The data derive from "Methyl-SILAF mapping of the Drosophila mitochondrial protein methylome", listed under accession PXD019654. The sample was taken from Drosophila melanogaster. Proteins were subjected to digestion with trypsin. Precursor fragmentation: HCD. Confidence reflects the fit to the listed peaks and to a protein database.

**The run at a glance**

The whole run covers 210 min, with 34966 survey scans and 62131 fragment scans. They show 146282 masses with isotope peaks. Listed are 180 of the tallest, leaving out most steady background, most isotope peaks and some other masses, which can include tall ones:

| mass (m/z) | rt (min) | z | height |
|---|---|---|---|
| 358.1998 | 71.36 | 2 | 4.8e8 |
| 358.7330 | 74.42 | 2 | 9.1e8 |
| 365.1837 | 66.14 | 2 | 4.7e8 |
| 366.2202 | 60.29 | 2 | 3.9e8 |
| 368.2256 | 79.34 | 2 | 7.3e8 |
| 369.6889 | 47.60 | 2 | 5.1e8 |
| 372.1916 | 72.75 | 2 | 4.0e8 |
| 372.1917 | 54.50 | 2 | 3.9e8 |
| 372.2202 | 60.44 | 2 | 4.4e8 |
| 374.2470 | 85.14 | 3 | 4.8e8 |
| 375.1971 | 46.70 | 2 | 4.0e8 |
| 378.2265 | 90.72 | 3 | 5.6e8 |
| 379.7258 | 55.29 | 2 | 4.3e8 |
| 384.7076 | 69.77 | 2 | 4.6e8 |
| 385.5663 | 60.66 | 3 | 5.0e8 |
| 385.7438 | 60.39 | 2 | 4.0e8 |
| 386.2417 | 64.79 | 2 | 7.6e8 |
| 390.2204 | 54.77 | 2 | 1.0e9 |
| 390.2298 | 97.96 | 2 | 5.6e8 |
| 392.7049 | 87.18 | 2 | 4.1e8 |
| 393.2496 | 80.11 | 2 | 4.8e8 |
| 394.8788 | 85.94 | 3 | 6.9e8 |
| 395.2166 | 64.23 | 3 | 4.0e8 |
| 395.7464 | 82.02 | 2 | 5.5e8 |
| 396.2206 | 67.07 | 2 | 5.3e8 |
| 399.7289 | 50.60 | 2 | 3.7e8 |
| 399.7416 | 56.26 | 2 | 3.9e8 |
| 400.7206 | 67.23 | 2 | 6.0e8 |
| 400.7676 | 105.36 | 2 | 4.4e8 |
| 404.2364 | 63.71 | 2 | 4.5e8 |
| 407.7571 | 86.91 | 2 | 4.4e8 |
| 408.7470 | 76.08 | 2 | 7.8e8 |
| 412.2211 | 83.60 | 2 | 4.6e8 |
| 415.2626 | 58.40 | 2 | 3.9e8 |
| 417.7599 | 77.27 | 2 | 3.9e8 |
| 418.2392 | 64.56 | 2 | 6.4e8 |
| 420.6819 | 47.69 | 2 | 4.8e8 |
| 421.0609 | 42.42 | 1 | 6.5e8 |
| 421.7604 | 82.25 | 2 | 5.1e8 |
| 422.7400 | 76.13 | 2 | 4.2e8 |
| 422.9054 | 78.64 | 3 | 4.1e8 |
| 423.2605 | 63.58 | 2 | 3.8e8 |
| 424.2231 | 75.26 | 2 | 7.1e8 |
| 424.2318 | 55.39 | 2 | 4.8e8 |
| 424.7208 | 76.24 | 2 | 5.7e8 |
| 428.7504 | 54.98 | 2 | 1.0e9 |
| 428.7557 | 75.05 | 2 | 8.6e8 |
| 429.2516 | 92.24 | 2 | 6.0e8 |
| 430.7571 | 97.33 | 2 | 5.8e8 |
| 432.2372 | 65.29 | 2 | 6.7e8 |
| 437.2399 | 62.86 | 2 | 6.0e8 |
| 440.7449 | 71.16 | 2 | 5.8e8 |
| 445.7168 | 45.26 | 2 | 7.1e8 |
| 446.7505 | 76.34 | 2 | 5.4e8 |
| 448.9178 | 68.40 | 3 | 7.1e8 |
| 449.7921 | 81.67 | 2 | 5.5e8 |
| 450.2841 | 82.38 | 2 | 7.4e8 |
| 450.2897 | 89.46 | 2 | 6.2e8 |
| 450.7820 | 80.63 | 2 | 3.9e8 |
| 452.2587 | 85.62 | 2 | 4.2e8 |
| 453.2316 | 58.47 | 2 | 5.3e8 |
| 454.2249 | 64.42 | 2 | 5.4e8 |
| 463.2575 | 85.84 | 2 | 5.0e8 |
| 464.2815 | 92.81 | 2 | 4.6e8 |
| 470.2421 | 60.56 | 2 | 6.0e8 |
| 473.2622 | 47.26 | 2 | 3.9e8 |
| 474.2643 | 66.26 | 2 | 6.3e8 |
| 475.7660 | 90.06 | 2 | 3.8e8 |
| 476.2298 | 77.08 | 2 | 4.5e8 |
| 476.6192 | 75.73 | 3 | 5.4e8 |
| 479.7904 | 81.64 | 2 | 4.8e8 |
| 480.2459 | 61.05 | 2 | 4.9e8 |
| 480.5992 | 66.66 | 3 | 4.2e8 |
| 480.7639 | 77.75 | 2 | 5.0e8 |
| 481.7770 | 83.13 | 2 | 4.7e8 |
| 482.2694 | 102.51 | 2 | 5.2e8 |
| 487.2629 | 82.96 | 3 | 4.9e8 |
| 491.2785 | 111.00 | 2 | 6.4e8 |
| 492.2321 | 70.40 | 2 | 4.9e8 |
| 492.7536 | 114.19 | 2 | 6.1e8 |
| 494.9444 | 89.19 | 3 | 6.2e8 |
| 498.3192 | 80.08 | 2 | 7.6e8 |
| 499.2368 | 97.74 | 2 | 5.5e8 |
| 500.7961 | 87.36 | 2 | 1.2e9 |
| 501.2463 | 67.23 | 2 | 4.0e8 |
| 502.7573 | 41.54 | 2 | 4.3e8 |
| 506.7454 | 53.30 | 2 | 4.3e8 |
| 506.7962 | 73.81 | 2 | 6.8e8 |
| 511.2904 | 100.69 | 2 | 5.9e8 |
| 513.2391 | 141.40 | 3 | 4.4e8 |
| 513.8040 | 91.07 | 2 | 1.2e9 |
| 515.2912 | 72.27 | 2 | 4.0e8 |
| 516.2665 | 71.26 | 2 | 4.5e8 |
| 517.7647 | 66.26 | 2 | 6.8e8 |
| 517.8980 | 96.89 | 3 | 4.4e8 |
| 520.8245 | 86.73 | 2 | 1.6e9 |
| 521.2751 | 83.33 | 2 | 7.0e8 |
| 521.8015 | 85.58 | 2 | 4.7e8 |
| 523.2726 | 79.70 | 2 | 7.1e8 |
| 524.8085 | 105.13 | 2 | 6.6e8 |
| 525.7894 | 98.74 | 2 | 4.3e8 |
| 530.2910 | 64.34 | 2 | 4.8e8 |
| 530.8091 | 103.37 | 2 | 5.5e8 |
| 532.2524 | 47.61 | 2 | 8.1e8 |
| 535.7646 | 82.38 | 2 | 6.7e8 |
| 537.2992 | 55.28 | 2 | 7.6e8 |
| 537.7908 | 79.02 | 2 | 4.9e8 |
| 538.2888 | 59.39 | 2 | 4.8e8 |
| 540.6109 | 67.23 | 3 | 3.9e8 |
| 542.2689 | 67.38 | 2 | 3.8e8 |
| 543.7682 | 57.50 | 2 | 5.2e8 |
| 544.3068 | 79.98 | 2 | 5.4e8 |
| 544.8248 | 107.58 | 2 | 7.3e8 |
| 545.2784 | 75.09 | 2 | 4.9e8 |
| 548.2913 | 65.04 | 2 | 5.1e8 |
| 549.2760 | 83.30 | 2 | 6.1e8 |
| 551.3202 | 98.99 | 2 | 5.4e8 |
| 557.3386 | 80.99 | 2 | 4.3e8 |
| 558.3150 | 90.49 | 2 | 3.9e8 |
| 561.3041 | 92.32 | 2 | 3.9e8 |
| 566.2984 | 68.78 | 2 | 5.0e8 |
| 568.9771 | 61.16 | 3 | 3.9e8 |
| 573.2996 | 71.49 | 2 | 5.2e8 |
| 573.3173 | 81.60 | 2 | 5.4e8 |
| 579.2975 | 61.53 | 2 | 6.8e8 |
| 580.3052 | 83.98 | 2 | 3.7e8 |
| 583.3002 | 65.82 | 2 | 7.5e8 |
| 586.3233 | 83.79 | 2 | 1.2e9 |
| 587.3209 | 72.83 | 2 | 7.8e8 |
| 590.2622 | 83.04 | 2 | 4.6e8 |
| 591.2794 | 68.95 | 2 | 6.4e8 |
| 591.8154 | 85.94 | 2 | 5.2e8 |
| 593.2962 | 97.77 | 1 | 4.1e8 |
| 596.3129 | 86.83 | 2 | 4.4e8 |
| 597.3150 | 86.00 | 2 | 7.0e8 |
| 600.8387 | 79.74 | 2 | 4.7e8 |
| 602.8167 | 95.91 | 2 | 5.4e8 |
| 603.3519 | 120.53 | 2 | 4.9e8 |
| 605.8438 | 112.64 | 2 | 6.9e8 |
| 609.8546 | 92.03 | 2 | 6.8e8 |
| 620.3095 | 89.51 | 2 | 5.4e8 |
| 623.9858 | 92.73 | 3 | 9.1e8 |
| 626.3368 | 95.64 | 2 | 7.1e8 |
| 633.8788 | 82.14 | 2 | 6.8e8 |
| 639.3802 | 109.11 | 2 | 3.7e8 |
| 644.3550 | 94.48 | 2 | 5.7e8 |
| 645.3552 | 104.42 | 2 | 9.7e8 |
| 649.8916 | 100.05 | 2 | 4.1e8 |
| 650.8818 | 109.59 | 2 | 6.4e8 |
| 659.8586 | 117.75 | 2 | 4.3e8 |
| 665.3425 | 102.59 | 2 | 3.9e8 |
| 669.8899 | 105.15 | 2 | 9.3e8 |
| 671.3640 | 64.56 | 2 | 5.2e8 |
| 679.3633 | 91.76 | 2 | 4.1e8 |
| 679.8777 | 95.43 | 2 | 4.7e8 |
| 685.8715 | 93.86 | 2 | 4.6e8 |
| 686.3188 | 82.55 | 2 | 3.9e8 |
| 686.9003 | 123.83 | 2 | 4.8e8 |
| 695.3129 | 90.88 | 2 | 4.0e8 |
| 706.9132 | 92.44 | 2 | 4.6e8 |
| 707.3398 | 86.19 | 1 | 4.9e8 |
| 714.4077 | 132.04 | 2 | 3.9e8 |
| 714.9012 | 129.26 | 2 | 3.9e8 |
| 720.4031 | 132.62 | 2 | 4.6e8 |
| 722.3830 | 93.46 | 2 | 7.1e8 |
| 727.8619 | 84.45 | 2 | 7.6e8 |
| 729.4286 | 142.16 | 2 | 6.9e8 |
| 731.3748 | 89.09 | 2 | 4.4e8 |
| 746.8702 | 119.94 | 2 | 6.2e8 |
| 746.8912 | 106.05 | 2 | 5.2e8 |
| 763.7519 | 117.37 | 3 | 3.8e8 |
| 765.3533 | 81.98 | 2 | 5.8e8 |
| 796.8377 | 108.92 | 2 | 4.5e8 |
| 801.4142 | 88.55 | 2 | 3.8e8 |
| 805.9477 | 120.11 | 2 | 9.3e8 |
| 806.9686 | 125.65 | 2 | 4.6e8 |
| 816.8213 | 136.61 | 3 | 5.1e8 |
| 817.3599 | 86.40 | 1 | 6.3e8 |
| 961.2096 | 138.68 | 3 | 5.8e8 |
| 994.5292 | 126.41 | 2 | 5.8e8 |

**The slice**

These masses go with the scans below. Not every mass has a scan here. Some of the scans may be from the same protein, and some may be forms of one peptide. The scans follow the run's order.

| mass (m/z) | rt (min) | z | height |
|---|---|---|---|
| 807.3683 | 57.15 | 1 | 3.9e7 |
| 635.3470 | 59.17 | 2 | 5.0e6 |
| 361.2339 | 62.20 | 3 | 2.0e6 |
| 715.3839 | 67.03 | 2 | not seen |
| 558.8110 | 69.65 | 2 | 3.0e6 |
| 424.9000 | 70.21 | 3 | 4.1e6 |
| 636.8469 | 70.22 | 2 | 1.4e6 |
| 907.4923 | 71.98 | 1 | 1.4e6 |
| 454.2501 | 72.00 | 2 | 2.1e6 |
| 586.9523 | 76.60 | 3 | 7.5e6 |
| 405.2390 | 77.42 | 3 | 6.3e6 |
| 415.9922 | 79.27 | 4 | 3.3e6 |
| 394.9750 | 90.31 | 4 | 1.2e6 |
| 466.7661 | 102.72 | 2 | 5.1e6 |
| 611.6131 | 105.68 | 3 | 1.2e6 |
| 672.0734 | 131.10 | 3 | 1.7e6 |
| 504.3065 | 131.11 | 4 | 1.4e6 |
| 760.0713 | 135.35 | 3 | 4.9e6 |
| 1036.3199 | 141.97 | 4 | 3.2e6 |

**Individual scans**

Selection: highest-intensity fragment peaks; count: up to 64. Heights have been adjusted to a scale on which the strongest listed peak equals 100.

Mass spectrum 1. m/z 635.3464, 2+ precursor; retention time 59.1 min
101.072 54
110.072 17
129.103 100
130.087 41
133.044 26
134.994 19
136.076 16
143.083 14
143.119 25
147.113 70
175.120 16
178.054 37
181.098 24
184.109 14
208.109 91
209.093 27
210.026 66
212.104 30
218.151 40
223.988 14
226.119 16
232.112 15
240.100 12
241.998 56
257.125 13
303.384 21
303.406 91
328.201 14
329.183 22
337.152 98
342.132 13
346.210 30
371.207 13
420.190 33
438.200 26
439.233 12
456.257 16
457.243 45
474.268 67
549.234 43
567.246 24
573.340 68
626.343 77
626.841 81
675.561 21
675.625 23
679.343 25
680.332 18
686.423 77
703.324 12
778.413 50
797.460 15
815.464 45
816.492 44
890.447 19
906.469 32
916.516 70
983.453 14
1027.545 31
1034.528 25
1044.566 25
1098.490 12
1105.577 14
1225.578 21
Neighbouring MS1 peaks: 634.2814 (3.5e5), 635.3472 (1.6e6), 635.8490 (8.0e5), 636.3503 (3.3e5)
Possible sequences:
- QPQTELVQQAK	confident, 99%
Source protein: Carbohydrate kinase PfkB domain-containing protein (Dmel\CG2794, Q9VPR3)
Fragment assignments:
101.072 → a1
129.103 → y1-H2O
130.087 → y1-NH3
147.113 → y1
208.109 → b2-H2O
209.093 → b2-NH3
218.151 → y2
226.119 → b2
257.125 → int. QQ
328.201 → y3-H2O
329.183 → y3-NH3
337.152 → b3-NH3
346.210 → y3
438.200 → b4-NH3
456.257 → y4-H2O
457.243 → y4-NH3
474.268 → y4
567.246 → b5-NH3
573.340 → y5
626.343 → precursor-H2O++
626.841 → precursor-H2O++ M+1
679.343 → b6-H2O
680.332 → b6-NH3
686.423 → y6
778.413 → b7-H2O
797.460 → y7-H2O
815.464 → y7
906.469 → b8-H2O
916.516 → y8
1027.545 → y9-NH3
1034.528 → b9-H2O
1044.566 → y9
1105.577 → b10-H2O

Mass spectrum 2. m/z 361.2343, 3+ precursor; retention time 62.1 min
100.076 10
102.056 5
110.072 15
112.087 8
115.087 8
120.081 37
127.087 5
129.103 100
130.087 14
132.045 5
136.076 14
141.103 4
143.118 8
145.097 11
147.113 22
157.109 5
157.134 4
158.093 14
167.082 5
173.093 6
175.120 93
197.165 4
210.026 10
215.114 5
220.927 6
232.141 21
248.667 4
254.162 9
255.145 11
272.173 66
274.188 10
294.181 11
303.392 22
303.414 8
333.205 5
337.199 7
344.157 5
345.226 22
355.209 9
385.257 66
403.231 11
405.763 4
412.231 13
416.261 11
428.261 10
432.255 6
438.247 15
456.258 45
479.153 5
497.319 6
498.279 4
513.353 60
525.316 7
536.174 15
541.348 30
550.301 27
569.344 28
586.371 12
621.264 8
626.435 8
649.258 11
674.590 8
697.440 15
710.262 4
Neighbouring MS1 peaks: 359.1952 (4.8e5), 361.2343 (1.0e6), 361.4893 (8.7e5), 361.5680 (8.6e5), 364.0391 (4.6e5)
Possible sequences:
- RPTTLKLPR	confident, 99%
Source protein: IP17216p (RpL23a, A1A6X4)
Fragment assignments:
112.087 → immonium R-NH3
157.109 → y1-H2O
158.093 → y1-NH3
175.120 → y1
248.667 → y4-NH3++
254.162 → b2
255.145 → y2-NH3
272.173 → y2
337.199 → b3-H2O
355.209 → b3
385.257 → y3
405.763 → b7++
428.261 → a4
438.247 → b4-H2O
456.258 → b4
513.353 → y4
541.348 → precursor++
569.344 → b5
626.435 → y5
697.440 → b6

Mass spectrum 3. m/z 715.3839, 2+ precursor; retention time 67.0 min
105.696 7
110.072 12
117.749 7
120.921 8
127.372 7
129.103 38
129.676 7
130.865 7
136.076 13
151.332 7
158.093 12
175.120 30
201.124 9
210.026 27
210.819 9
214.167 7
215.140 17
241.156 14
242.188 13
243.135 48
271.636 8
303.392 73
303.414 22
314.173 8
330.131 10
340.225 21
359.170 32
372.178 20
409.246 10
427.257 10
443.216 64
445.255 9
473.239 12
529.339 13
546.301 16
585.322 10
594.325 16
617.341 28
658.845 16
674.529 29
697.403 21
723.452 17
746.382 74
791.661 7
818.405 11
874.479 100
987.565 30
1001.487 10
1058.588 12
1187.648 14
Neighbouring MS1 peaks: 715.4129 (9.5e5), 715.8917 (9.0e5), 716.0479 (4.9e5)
Possible sequences:
- IEEAIKEATAQAR	probable, 90%
Source protein: Carbohydrate kinase PfkB domain-containing protein (Dmel\CG2794, Q9VPR3)
Fragment assignments:
158.093 → y1-NH3
175.120 → y1
215.140 → a2
242.188 → int. IK
243.135 → b2
314.173 → int. EAI
330.131 → int. EEA
372.178 → b3
443.216 → b4
445.255 → y4
546.301 → y5
585.322 → y11-H2O++
594.325 → y11++
617.341 → y6
658.845 → y12++
746.382 → y7
874.479 → y8
987.565 → y9
1187.648 → y11

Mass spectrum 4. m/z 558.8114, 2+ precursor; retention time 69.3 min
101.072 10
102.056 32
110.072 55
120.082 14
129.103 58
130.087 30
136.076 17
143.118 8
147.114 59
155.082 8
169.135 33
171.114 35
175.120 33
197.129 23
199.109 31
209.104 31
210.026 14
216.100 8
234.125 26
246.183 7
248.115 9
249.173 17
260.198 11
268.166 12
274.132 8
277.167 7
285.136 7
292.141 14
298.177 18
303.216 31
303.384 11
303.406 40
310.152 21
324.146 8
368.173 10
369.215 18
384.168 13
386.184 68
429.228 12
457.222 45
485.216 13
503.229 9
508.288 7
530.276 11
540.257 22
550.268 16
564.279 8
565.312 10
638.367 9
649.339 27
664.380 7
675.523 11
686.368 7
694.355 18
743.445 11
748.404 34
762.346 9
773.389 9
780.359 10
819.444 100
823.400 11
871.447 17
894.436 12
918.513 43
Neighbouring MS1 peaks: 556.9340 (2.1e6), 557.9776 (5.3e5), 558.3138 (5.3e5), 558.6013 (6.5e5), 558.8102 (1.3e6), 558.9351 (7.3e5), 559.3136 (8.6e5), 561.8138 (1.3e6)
Possible sequences:
- TPVAVVC(cam)SGVK	confident, 99%
Source protein: Carbohydrate kinase PfkB domain-containing protein (Dmel\CG2794, Q9VPR3)
Fragment assignments:
129.103 → y1-H2O
130.087 → y1-NH3
147.114 → y1
171.114 → a2
199.109 → b2
246.183 → y2
268.166 → int. PVA
298.177 → b3
369.215 → b4
508.288 → y10++
550.268 → y5
649.339 → y6
748.404 → y7
819.444 → y8
871.447 → b9
918.513 → y9

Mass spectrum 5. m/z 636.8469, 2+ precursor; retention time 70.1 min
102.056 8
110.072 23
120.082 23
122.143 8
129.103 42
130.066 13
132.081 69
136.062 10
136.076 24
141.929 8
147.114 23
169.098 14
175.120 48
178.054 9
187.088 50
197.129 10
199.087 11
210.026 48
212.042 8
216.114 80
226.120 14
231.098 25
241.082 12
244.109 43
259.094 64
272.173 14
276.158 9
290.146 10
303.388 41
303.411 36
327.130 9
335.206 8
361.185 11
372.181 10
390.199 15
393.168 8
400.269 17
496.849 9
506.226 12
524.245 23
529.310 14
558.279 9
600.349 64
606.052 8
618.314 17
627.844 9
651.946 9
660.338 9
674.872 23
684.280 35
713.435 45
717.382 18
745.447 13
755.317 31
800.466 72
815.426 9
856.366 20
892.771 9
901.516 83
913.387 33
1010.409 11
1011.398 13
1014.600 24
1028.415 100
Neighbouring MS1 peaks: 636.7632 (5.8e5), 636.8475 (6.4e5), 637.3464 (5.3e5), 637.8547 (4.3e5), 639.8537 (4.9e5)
Possible sequences:
- EELTSLAEKPR	confident, 99%
Source protein: Carbohydrate kinase PfkB domain-containing protein (Dmel\CG2794, Q9VPR3)
Fragment assignments:
102.056 → a1
175.120 → y1
231.098 → a2
241.082 → b2-H2O
259.094 → b2
272.173 → y2
372.181 → b3
400.269 → y3
529.310 → y4
600.349 → y5
627.844 → precursor-H2O++
713.435 → y6
800.466 → y7
901.516 → y8
1014.600 → y9

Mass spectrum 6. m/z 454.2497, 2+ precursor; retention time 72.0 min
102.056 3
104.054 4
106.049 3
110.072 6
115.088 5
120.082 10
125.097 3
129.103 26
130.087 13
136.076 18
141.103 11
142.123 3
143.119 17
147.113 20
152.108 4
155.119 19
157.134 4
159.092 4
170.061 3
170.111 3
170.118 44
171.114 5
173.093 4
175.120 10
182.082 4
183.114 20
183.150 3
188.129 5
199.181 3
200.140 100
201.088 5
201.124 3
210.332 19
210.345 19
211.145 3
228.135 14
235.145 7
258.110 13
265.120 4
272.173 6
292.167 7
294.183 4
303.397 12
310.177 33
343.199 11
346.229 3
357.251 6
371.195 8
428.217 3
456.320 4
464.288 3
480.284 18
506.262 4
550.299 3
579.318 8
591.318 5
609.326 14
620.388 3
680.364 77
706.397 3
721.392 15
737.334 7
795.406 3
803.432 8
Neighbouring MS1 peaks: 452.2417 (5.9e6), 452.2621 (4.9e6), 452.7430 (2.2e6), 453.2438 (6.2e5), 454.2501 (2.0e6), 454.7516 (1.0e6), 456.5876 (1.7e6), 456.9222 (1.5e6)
Possible sequences:
- NIAEGIYK	confident, 99%
Source protein: Carbohydrate kinase PfkB domain-containing protein (Dmel\CG2794, Q9VPR3)
Fragment assignments:
102.056 → immonium E
129.103 → y1-H2O
130.087 → y1-NH3
136.076 → immonium Y
143.119 → int. GI-CO
147.113 → y1
171.114 → int. GI
173.093 → int. AE-CO
200.140 → a2
201.088 → int. AE
228.135 → b2
258.110 → int. AEG
292.167 → y2-H2O
310.177 → y2
371.195 → int. IAEG
428.217 → b4
480.284 → y4
591.318 → y5-H2O
609.326 → y5
680.364 → y6

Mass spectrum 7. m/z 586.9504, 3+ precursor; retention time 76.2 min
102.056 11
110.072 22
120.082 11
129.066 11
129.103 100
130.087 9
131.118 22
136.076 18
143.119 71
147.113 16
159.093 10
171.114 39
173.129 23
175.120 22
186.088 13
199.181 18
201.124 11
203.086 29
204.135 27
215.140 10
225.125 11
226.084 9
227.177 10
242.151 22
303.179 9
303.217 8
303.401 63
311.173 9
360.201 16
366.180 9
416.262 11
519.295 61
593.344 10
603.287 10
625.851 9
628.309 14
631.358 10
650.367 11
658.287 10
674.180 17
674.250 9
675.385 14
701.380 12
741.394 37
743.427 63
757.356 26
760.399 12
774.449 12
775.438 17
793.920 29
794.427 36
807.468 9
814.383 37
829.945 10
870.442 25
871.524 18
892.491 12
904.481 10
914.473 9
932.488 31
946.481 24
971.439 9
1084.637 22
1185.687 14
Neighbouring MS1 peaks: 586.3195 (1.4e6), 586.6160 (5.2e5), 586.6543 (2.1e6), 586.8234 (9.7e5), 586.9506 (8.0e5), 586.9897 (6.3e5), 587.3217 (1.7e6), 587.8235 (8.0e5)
Possible sequences: no reliable match

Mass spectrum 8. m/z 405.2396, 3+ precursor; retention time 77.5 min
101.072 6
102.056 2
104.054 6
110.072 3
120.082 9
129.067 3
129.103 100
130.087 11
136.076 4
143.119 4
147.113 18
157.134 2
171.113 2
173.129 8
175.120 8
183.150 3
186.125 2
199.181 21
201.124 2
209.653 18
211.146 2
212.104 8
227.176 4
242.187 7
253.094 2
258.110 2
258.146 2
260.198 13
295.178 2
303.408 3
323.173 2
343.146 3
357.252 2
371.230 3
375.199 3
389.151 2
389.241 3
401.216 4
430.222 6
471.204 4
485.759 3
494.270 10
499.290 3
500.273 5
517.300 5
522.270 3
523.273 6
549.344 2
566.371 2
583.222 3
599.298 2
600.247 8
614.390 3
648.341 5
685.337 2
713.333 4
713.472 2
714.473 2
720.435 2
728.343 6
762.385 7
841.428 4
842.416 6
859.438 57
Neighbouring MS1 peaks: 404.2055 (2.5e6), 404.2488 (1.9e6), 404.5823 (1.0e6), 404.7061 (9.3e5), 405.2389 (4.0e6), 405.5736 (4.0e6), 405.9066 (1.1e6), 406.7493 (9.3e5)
Possible sequences:
- LIKPNMQELK	confident, 99%
Source protein: Carbohydrate kinase PfkB domain-containing protein (Dmel\CG2794, Q9VPR3)
Fragment assignments:
101.072 → immonium Q
102.056 → immonium E
104.054 → immonium M
129.103 → y1-H2O
130.087 → y1-NH3
147.113 → y1
199.181 → a2
212.104 → int. PN
227.176 → b2
242.187 → y2-H2O
258.110 → int. QE
260.198 → y2
343.146 → int. PNM
371.230 → y3-H2O
389.151 → int. MQE
389.241 → y3
430.222 → y7++
471.204 → int. PNMQ
485.759 → y8-NH3++
494.270 → y8++
499.290 → y4-H2O
500.273 → y4-NH3
517.300 → y4
549.344 → b5-NH3
566.371 → b5
600.247 → int. PNMQE
648.341 → y5
713.333 → int. PNMQEL
762.385 → y6
841.428 → y7-H2O
842.416 → y7-NH3
859.438 → y7

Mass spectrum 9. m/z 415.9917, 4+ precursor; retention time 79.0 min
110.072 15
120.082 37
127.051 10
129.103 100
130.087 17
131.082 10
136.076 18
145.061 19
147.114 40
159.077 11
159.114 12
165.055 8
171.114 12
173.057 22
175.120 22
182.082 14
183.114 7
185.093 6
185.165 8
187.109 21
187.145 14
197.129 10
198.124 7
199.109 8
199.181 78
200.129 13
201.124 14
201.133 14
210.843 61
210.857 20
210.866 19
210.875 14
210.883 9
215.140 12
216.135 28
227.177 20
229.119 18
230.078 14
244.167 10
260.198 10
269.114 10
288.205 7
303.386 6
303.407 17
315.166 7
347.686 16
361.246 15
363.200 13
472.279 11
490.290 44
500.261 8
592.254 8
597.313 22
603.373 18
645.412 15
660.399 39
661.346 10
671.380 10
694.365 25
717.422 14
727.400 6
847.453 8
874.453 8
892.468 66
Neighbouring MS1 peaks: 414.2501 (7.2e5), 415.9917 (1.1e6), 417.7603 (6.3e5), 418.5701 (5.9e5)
Possible sequences:
- LLLDVSKPTPPHSTR	confident, 99%
Source protein: Carbohydrate kinase PfkB domain-containing protein (Dmel\CG2794, Q9VPR3)
Fragment assignments:
110.072 → immonium H
175.120 → y1
199.181 → a2
227.177 → b2
347.686 → y6++
363.200 → y3
500.261 → y4
597.313 → y5
661.346 → y12++
694.365 → y6
874.453 → y8-H2O
892.468 → y8

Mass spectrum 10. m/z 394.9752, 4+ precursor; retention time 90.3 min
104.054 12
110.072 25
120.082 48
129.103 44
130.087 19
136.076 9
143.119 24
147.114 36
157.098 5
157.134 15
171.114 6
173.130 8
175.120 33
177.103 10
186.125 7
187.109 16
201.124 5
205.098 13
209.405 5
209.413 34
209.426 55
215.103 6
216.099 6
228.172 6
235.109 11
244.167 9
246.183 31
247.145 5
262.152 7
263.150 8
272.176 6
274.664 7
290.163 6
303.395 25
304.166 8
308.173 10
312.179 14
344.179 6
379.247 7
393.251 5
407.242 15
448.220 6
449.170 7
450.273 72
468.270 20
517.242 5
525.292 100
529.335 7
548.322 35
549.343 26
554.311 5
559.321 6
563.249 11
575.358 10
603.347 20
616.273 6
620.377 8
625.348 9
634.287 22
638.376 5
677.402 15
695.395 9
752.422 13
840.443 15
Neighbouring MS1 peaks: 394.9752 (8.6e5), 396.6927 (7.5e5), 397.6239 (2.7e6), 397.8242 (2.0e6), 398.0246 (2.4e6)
Possible sequences:
- VGIHVFATGGIGGVHR	confident, 99%
Source protein: Carbohydrate kinase PfkB domain-containing protein (Dmel\CG2794, Q9VPR3)
Fragment assignments:
110.072 → immonium H
120.082 → immonium F
129.103 → a2
157.098 → b2
175.120 → y1
216.099 → int. TGG
263.150 → y5++
308.173 → int. GIH
312.179 → y2
379.247 → a4
407.242 → b4
468.270 → y4
525.292 → y5
638.376 → y6
695.395 → y7
752.422 → y8

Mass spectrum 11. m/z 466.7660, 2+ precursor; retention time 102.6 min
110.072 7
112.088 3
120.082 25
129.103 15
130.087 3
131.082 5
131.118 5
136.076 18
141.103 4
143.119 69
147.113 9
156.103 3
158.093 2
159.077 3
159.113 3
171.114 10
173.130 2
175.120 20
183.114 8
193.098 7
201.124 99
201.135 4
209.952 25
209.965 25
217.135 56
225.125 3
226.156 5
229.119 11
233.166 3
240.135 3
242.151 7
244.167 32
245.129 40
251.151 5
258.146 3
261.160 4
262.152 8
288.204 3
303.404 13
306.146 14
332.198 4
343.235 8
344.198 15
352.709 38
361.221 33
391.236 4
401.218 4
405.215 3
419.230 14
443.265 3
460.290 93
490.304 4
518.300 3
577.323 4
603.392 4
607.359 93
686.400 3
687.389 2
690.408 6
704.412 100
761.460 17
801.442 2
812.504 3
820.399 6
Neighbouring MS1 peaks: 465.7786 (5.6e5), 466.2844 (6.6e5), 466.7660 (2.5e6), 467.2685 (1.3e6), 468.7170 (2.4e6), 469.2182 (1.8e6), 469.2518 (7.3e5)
Possible sequences:
- DLPFVVSR	confident, 99%
Source protein: Carbohydrate kinase PfkB domain-containing protein (Dmel\CG2794, Q9VPR3)
Fragment assignments:
112.088 → immonium R-NH3
120.082 → immonium F
158.093 → y1-NH3
175.120 → y1
201.124 → a2
217.135 → int. PF-CO
229.119 → b2
245.129 → int. PF
262.152 → y2
344.198 → y3-NH3
352.709 → y6++
361.221 → y3
443.265 → y4-NH3
460.290 → y4
607.359 → y5
686.400 → y6-H2O
687.389 → y6-NH3
704.412 → y6
Probably mixed in: GISAFIVPK (2+), giving y1 147.113, b2 171.114, y2 244.167, b3 258.146, y3 343.235, y5 603.392, y7 761.460

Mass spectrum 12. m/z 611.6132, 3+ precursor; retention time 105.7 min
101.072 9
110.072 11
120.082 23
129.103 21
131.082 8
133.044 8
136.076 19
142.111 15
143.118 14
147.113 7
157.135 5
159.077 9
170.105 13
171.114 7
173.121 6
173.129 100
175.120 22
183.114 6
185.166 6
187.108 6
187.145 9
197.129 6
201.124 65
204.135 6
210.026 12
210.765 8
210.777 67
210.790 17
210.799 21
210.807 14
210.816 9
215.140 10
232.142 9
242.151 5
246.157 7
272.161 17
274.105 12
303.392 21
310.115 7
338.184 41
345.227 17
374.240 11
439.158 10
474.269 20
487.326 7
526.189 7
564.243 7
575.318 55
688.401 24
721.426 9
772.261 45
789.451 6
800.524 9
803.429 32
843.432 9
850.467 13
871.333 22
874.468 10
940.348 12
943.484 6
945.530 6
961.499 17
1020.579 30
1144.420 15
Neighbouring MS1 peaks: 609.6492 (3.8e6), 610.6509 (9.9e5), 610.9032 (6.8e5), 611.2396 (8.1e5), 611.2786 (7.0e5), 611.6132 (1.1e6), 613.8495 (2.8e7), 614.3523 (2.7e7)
Possible sequences:
- DGHESMDVSADLTELGR isolated at M+1	confident, 99%
Source protein: Carbohydrate kinase PfkB domain-containing protein (Dmel\CG2794, Q9VPR3)
Fragment assignments:
110.072 → immonium H
175.120 → y1
232.142 → y2
274.105 → int. SAD
310.115 → b3
345.227 → y3
439.158 → b4
474.269 → y4
526.189 → b5
575.318 → y5
688.401 → y6
772.261 → b7
803.429 → y7
871.333 → b8
874.468 → y8
940.348 → b9-H2O
943.484 → y9-H2O
961.499 → y9
1144.420 → b11

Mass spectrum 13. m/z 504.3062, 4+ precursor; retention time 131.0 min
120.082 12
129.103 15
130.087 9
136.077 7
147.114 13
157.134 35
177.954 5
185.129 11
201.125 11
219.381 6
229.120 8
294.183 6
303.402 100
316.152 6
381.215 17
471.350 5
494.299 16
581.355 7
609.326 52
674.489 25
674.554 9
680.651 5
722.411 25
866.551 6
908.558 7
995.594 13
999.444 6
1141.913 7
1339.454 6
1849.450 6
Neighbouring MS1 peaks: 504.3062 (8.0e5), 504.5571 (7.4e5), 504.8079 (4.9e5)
Possible sequences:
- AIDKKPLVVGASILDLSFK	probable, 90%
Source protein: Carbohydrate kinase PfkB domain-containing protein (Dmel\CG2794, Q9VPR3)
Fragment assignments:
120.082 → immonium F
129.103 → y1-H2O
130.087 → y1-NH3
147.114 → y1
157.134 → a2
185.129 → b2
201.125 → int. SI
229.120 → int. ID
294.183 → y2
316.152 → int. DLS
381.215 → y3
494.299 → y4
581.355 → b12-H2O++
609.326 → y5
722.411 → y6

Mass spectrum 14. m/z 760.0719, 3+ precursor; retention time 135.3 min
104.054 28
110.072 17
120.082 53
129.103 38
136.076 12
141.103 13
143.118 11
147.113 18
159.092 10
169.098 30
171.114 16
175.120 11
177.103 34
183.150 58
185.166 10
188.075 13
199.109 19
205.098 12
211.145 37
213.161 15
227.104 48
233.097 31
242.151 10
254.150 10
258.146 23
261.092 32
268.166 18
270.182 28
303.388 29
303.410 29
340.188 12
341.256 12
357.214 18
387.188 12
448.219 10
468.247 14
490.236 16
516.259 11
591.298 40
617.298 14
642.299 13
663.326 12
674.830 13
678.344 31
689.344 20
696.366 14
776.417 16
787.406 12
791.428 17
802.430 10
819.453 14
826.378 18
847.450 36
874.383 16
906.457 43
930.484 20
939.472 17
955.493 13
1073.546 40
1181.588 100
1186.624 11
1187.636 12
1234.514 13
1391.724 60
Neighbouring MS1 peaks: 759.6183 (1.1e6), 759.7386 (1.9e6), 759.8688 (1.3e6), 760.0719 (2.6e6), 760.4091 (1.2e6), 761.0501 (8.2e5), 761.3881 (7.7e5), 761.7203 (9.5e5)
Possible sequences:
- MESGLVIGVPIPEEFAADKFK isolated at M+1	probable, 90%
Source protein: Carbohydrate kinase PfkB domain-containing protein (Dmel\CG2794, Q9VPR3)
Fragment assignments:
104.054 → immonium M
120.082 → immonium F
129.103 → y1-H2O
147.113 → y1
233.097 → a2
254.150 → int. GVP
258.146 → int. SGL
261.092 → b2
270.182 → int. GLV
340.188 → int. IPE
357.214 → int. SGLV
387.188 → int. ESGL
591.298 → y10++
617.298 → b6
696.366 → y12++
787.406 → b8
955.493 → y8
1181.588 → y10
1391.724 → y12

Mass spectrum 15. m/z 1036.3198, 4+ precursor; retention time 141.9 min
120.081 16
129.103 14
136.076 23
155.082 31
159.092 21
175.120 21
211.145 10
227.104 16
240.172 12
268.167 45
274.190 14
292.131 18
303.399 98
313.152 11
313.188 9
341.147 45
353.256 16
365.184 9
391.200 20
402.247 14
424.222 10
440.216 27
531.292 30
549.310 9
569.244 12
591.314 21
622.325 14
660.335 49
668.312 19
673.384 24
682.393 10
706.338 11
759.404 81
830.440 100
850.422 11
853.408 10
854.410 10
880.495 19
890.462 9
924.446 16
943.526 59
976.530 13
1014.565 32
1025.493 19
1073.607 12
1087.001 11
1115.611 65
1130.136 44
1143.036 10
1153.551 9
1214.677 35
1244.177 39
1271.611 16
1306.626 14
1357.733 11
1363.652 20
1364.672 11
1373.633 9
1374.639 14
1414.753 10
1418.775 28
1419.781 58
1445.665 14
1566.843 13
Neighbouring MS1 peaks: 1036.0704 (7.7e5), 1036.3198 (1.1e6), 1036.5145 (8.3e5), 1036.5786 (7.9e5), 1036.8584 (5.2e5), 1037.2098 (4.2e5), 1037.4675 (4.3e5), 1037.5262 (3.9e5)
Possible sequences:
- QALQLQKPVVALESTIITHGMPMPENVVTALAVEEQVR isolated at M+2	probable, 85%
- something else	unlikely, 15%
Source protein: Carbohydrate kinase PfkB domain-containing protein (Dmel\CG2794, Q9VPR3)
Fragment assignments:
175.120 → y1
227.104 → int. PE
274.190 → y2
313.188 → b3
341.147 → int. PEN
402.247 → y3
424.222 → b4-NH3
440.216 → int. PENV
531.292 → y4
549.310 → y10-H2O++
569.244 → int. PMPEN
660.335 → y5
668.312 → int. PMPENV
682.393 → b6
759.404 → y6
830.440 → y7
943.526 → y8
1014.565 → y9
1115.611 → y10
1130.136 → b21++
1214.677 → y11
1244.177 → b23++

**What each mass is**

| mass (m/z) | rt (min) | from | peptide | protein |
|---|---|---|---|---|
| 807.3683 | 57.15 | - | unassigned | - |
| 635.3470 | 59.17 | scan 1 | QPQTELVQQAK | Carbohydrate kinase PfkB domain-containing protein (Q9VPR3) |
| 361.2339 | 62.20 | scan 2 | RPTTLKLPR | RpL23a |
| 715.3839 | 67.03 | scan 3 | IEEAIKEATAQAR | Carbohydrate kinase PfkB domain-containing protein (Q9VPR3) |
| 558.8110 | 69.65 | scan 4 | TPVAVVC(cam)SGVK | Carbohydrate kinase PfkB domain-containing protein (Q9VPR3) |
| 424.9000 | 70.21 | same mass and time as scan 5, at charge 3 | EELTSLAEKPR | Carbohydrate kinase PfkB domain-containing protein (Q9VPR3) |
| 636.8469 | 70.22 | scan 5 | EELTSLAEKPR | Carbohydrate kinase PfkB domain-containing protein (Q9VPR3) |
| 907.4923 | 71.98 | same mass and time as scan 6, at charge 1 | NIAEGIYK | Carbohydrate kinase PfkB domain-containing protein (Q9VPR3) |
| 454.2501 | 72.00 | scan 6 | NIAEGIYK | Carbohydrate kinase PfkB domain-containing protein (Q9VPR3) |
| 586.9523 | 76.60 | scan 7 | unassigned | - |
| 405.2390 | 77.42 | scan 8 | LIKPNMQELK | Carbohydrate kinase PfkB domain-containing protein (Q9VPR3) |
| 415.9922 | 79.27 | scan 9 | LLLDVSKPTPPHSTR | Carbohydrate kinase PfkB domain-containing protein (Q9VPR3) |
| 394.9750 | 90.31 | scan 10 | VGIHVFATGGIGGVHR | Carbohydrate kinase PfkB domain-containing protein (Q9VPR3) |
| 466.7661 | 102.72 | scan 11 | DLPFVVSR | Carbohydrate kinase PfkB domain-containing protein (Q9VPR3) |
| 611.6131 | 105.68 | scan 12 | DGHESMDVSADLTELGR isolated at M+1 | Carbohydrate kinase PfkB domain-containing protein (Q9VPR3) |
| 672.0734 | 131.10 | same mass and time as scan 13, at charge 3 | AIDKKPLVVGASILDLSFK | Carbohydrate kinase PfkB domain-containing protein (Q9VPR3) |
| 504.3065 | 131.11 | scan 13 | AIDKKPLVVGASILDLSFK | Carbohydrate kinase PfkB domain-containing protein (Q9VPR3) |
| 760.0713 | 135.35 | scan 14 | MESGLVIGVPIPEEFAADKFK isolated at M+1 | Carbohydrate kinase PfkB domain-containing protein (Q9VPR3) |
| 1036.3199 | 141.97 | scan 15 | QALQLQKPVVALESTIITHGMPMPENVVTALAVEEQVR isolated at M+2 | Carbohydrate kinase PfkB domain-containing protein (Q9VPR3) |

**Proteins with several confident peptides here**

- Scans 1, 3, 4, 5, 6, 8, 9, 10, 11, 12, 13, 14 and 15: 13 peptides of Carbohydrate kinase PfkB domain-containing protein (Dmel\CG2794, Q9VPR3). These scans cover residues 36-73, 96-106, 116-123, 141-184, 247-280, 341-359, 388-395, 530-539, 558-568 and 604-618 of its 700 residues.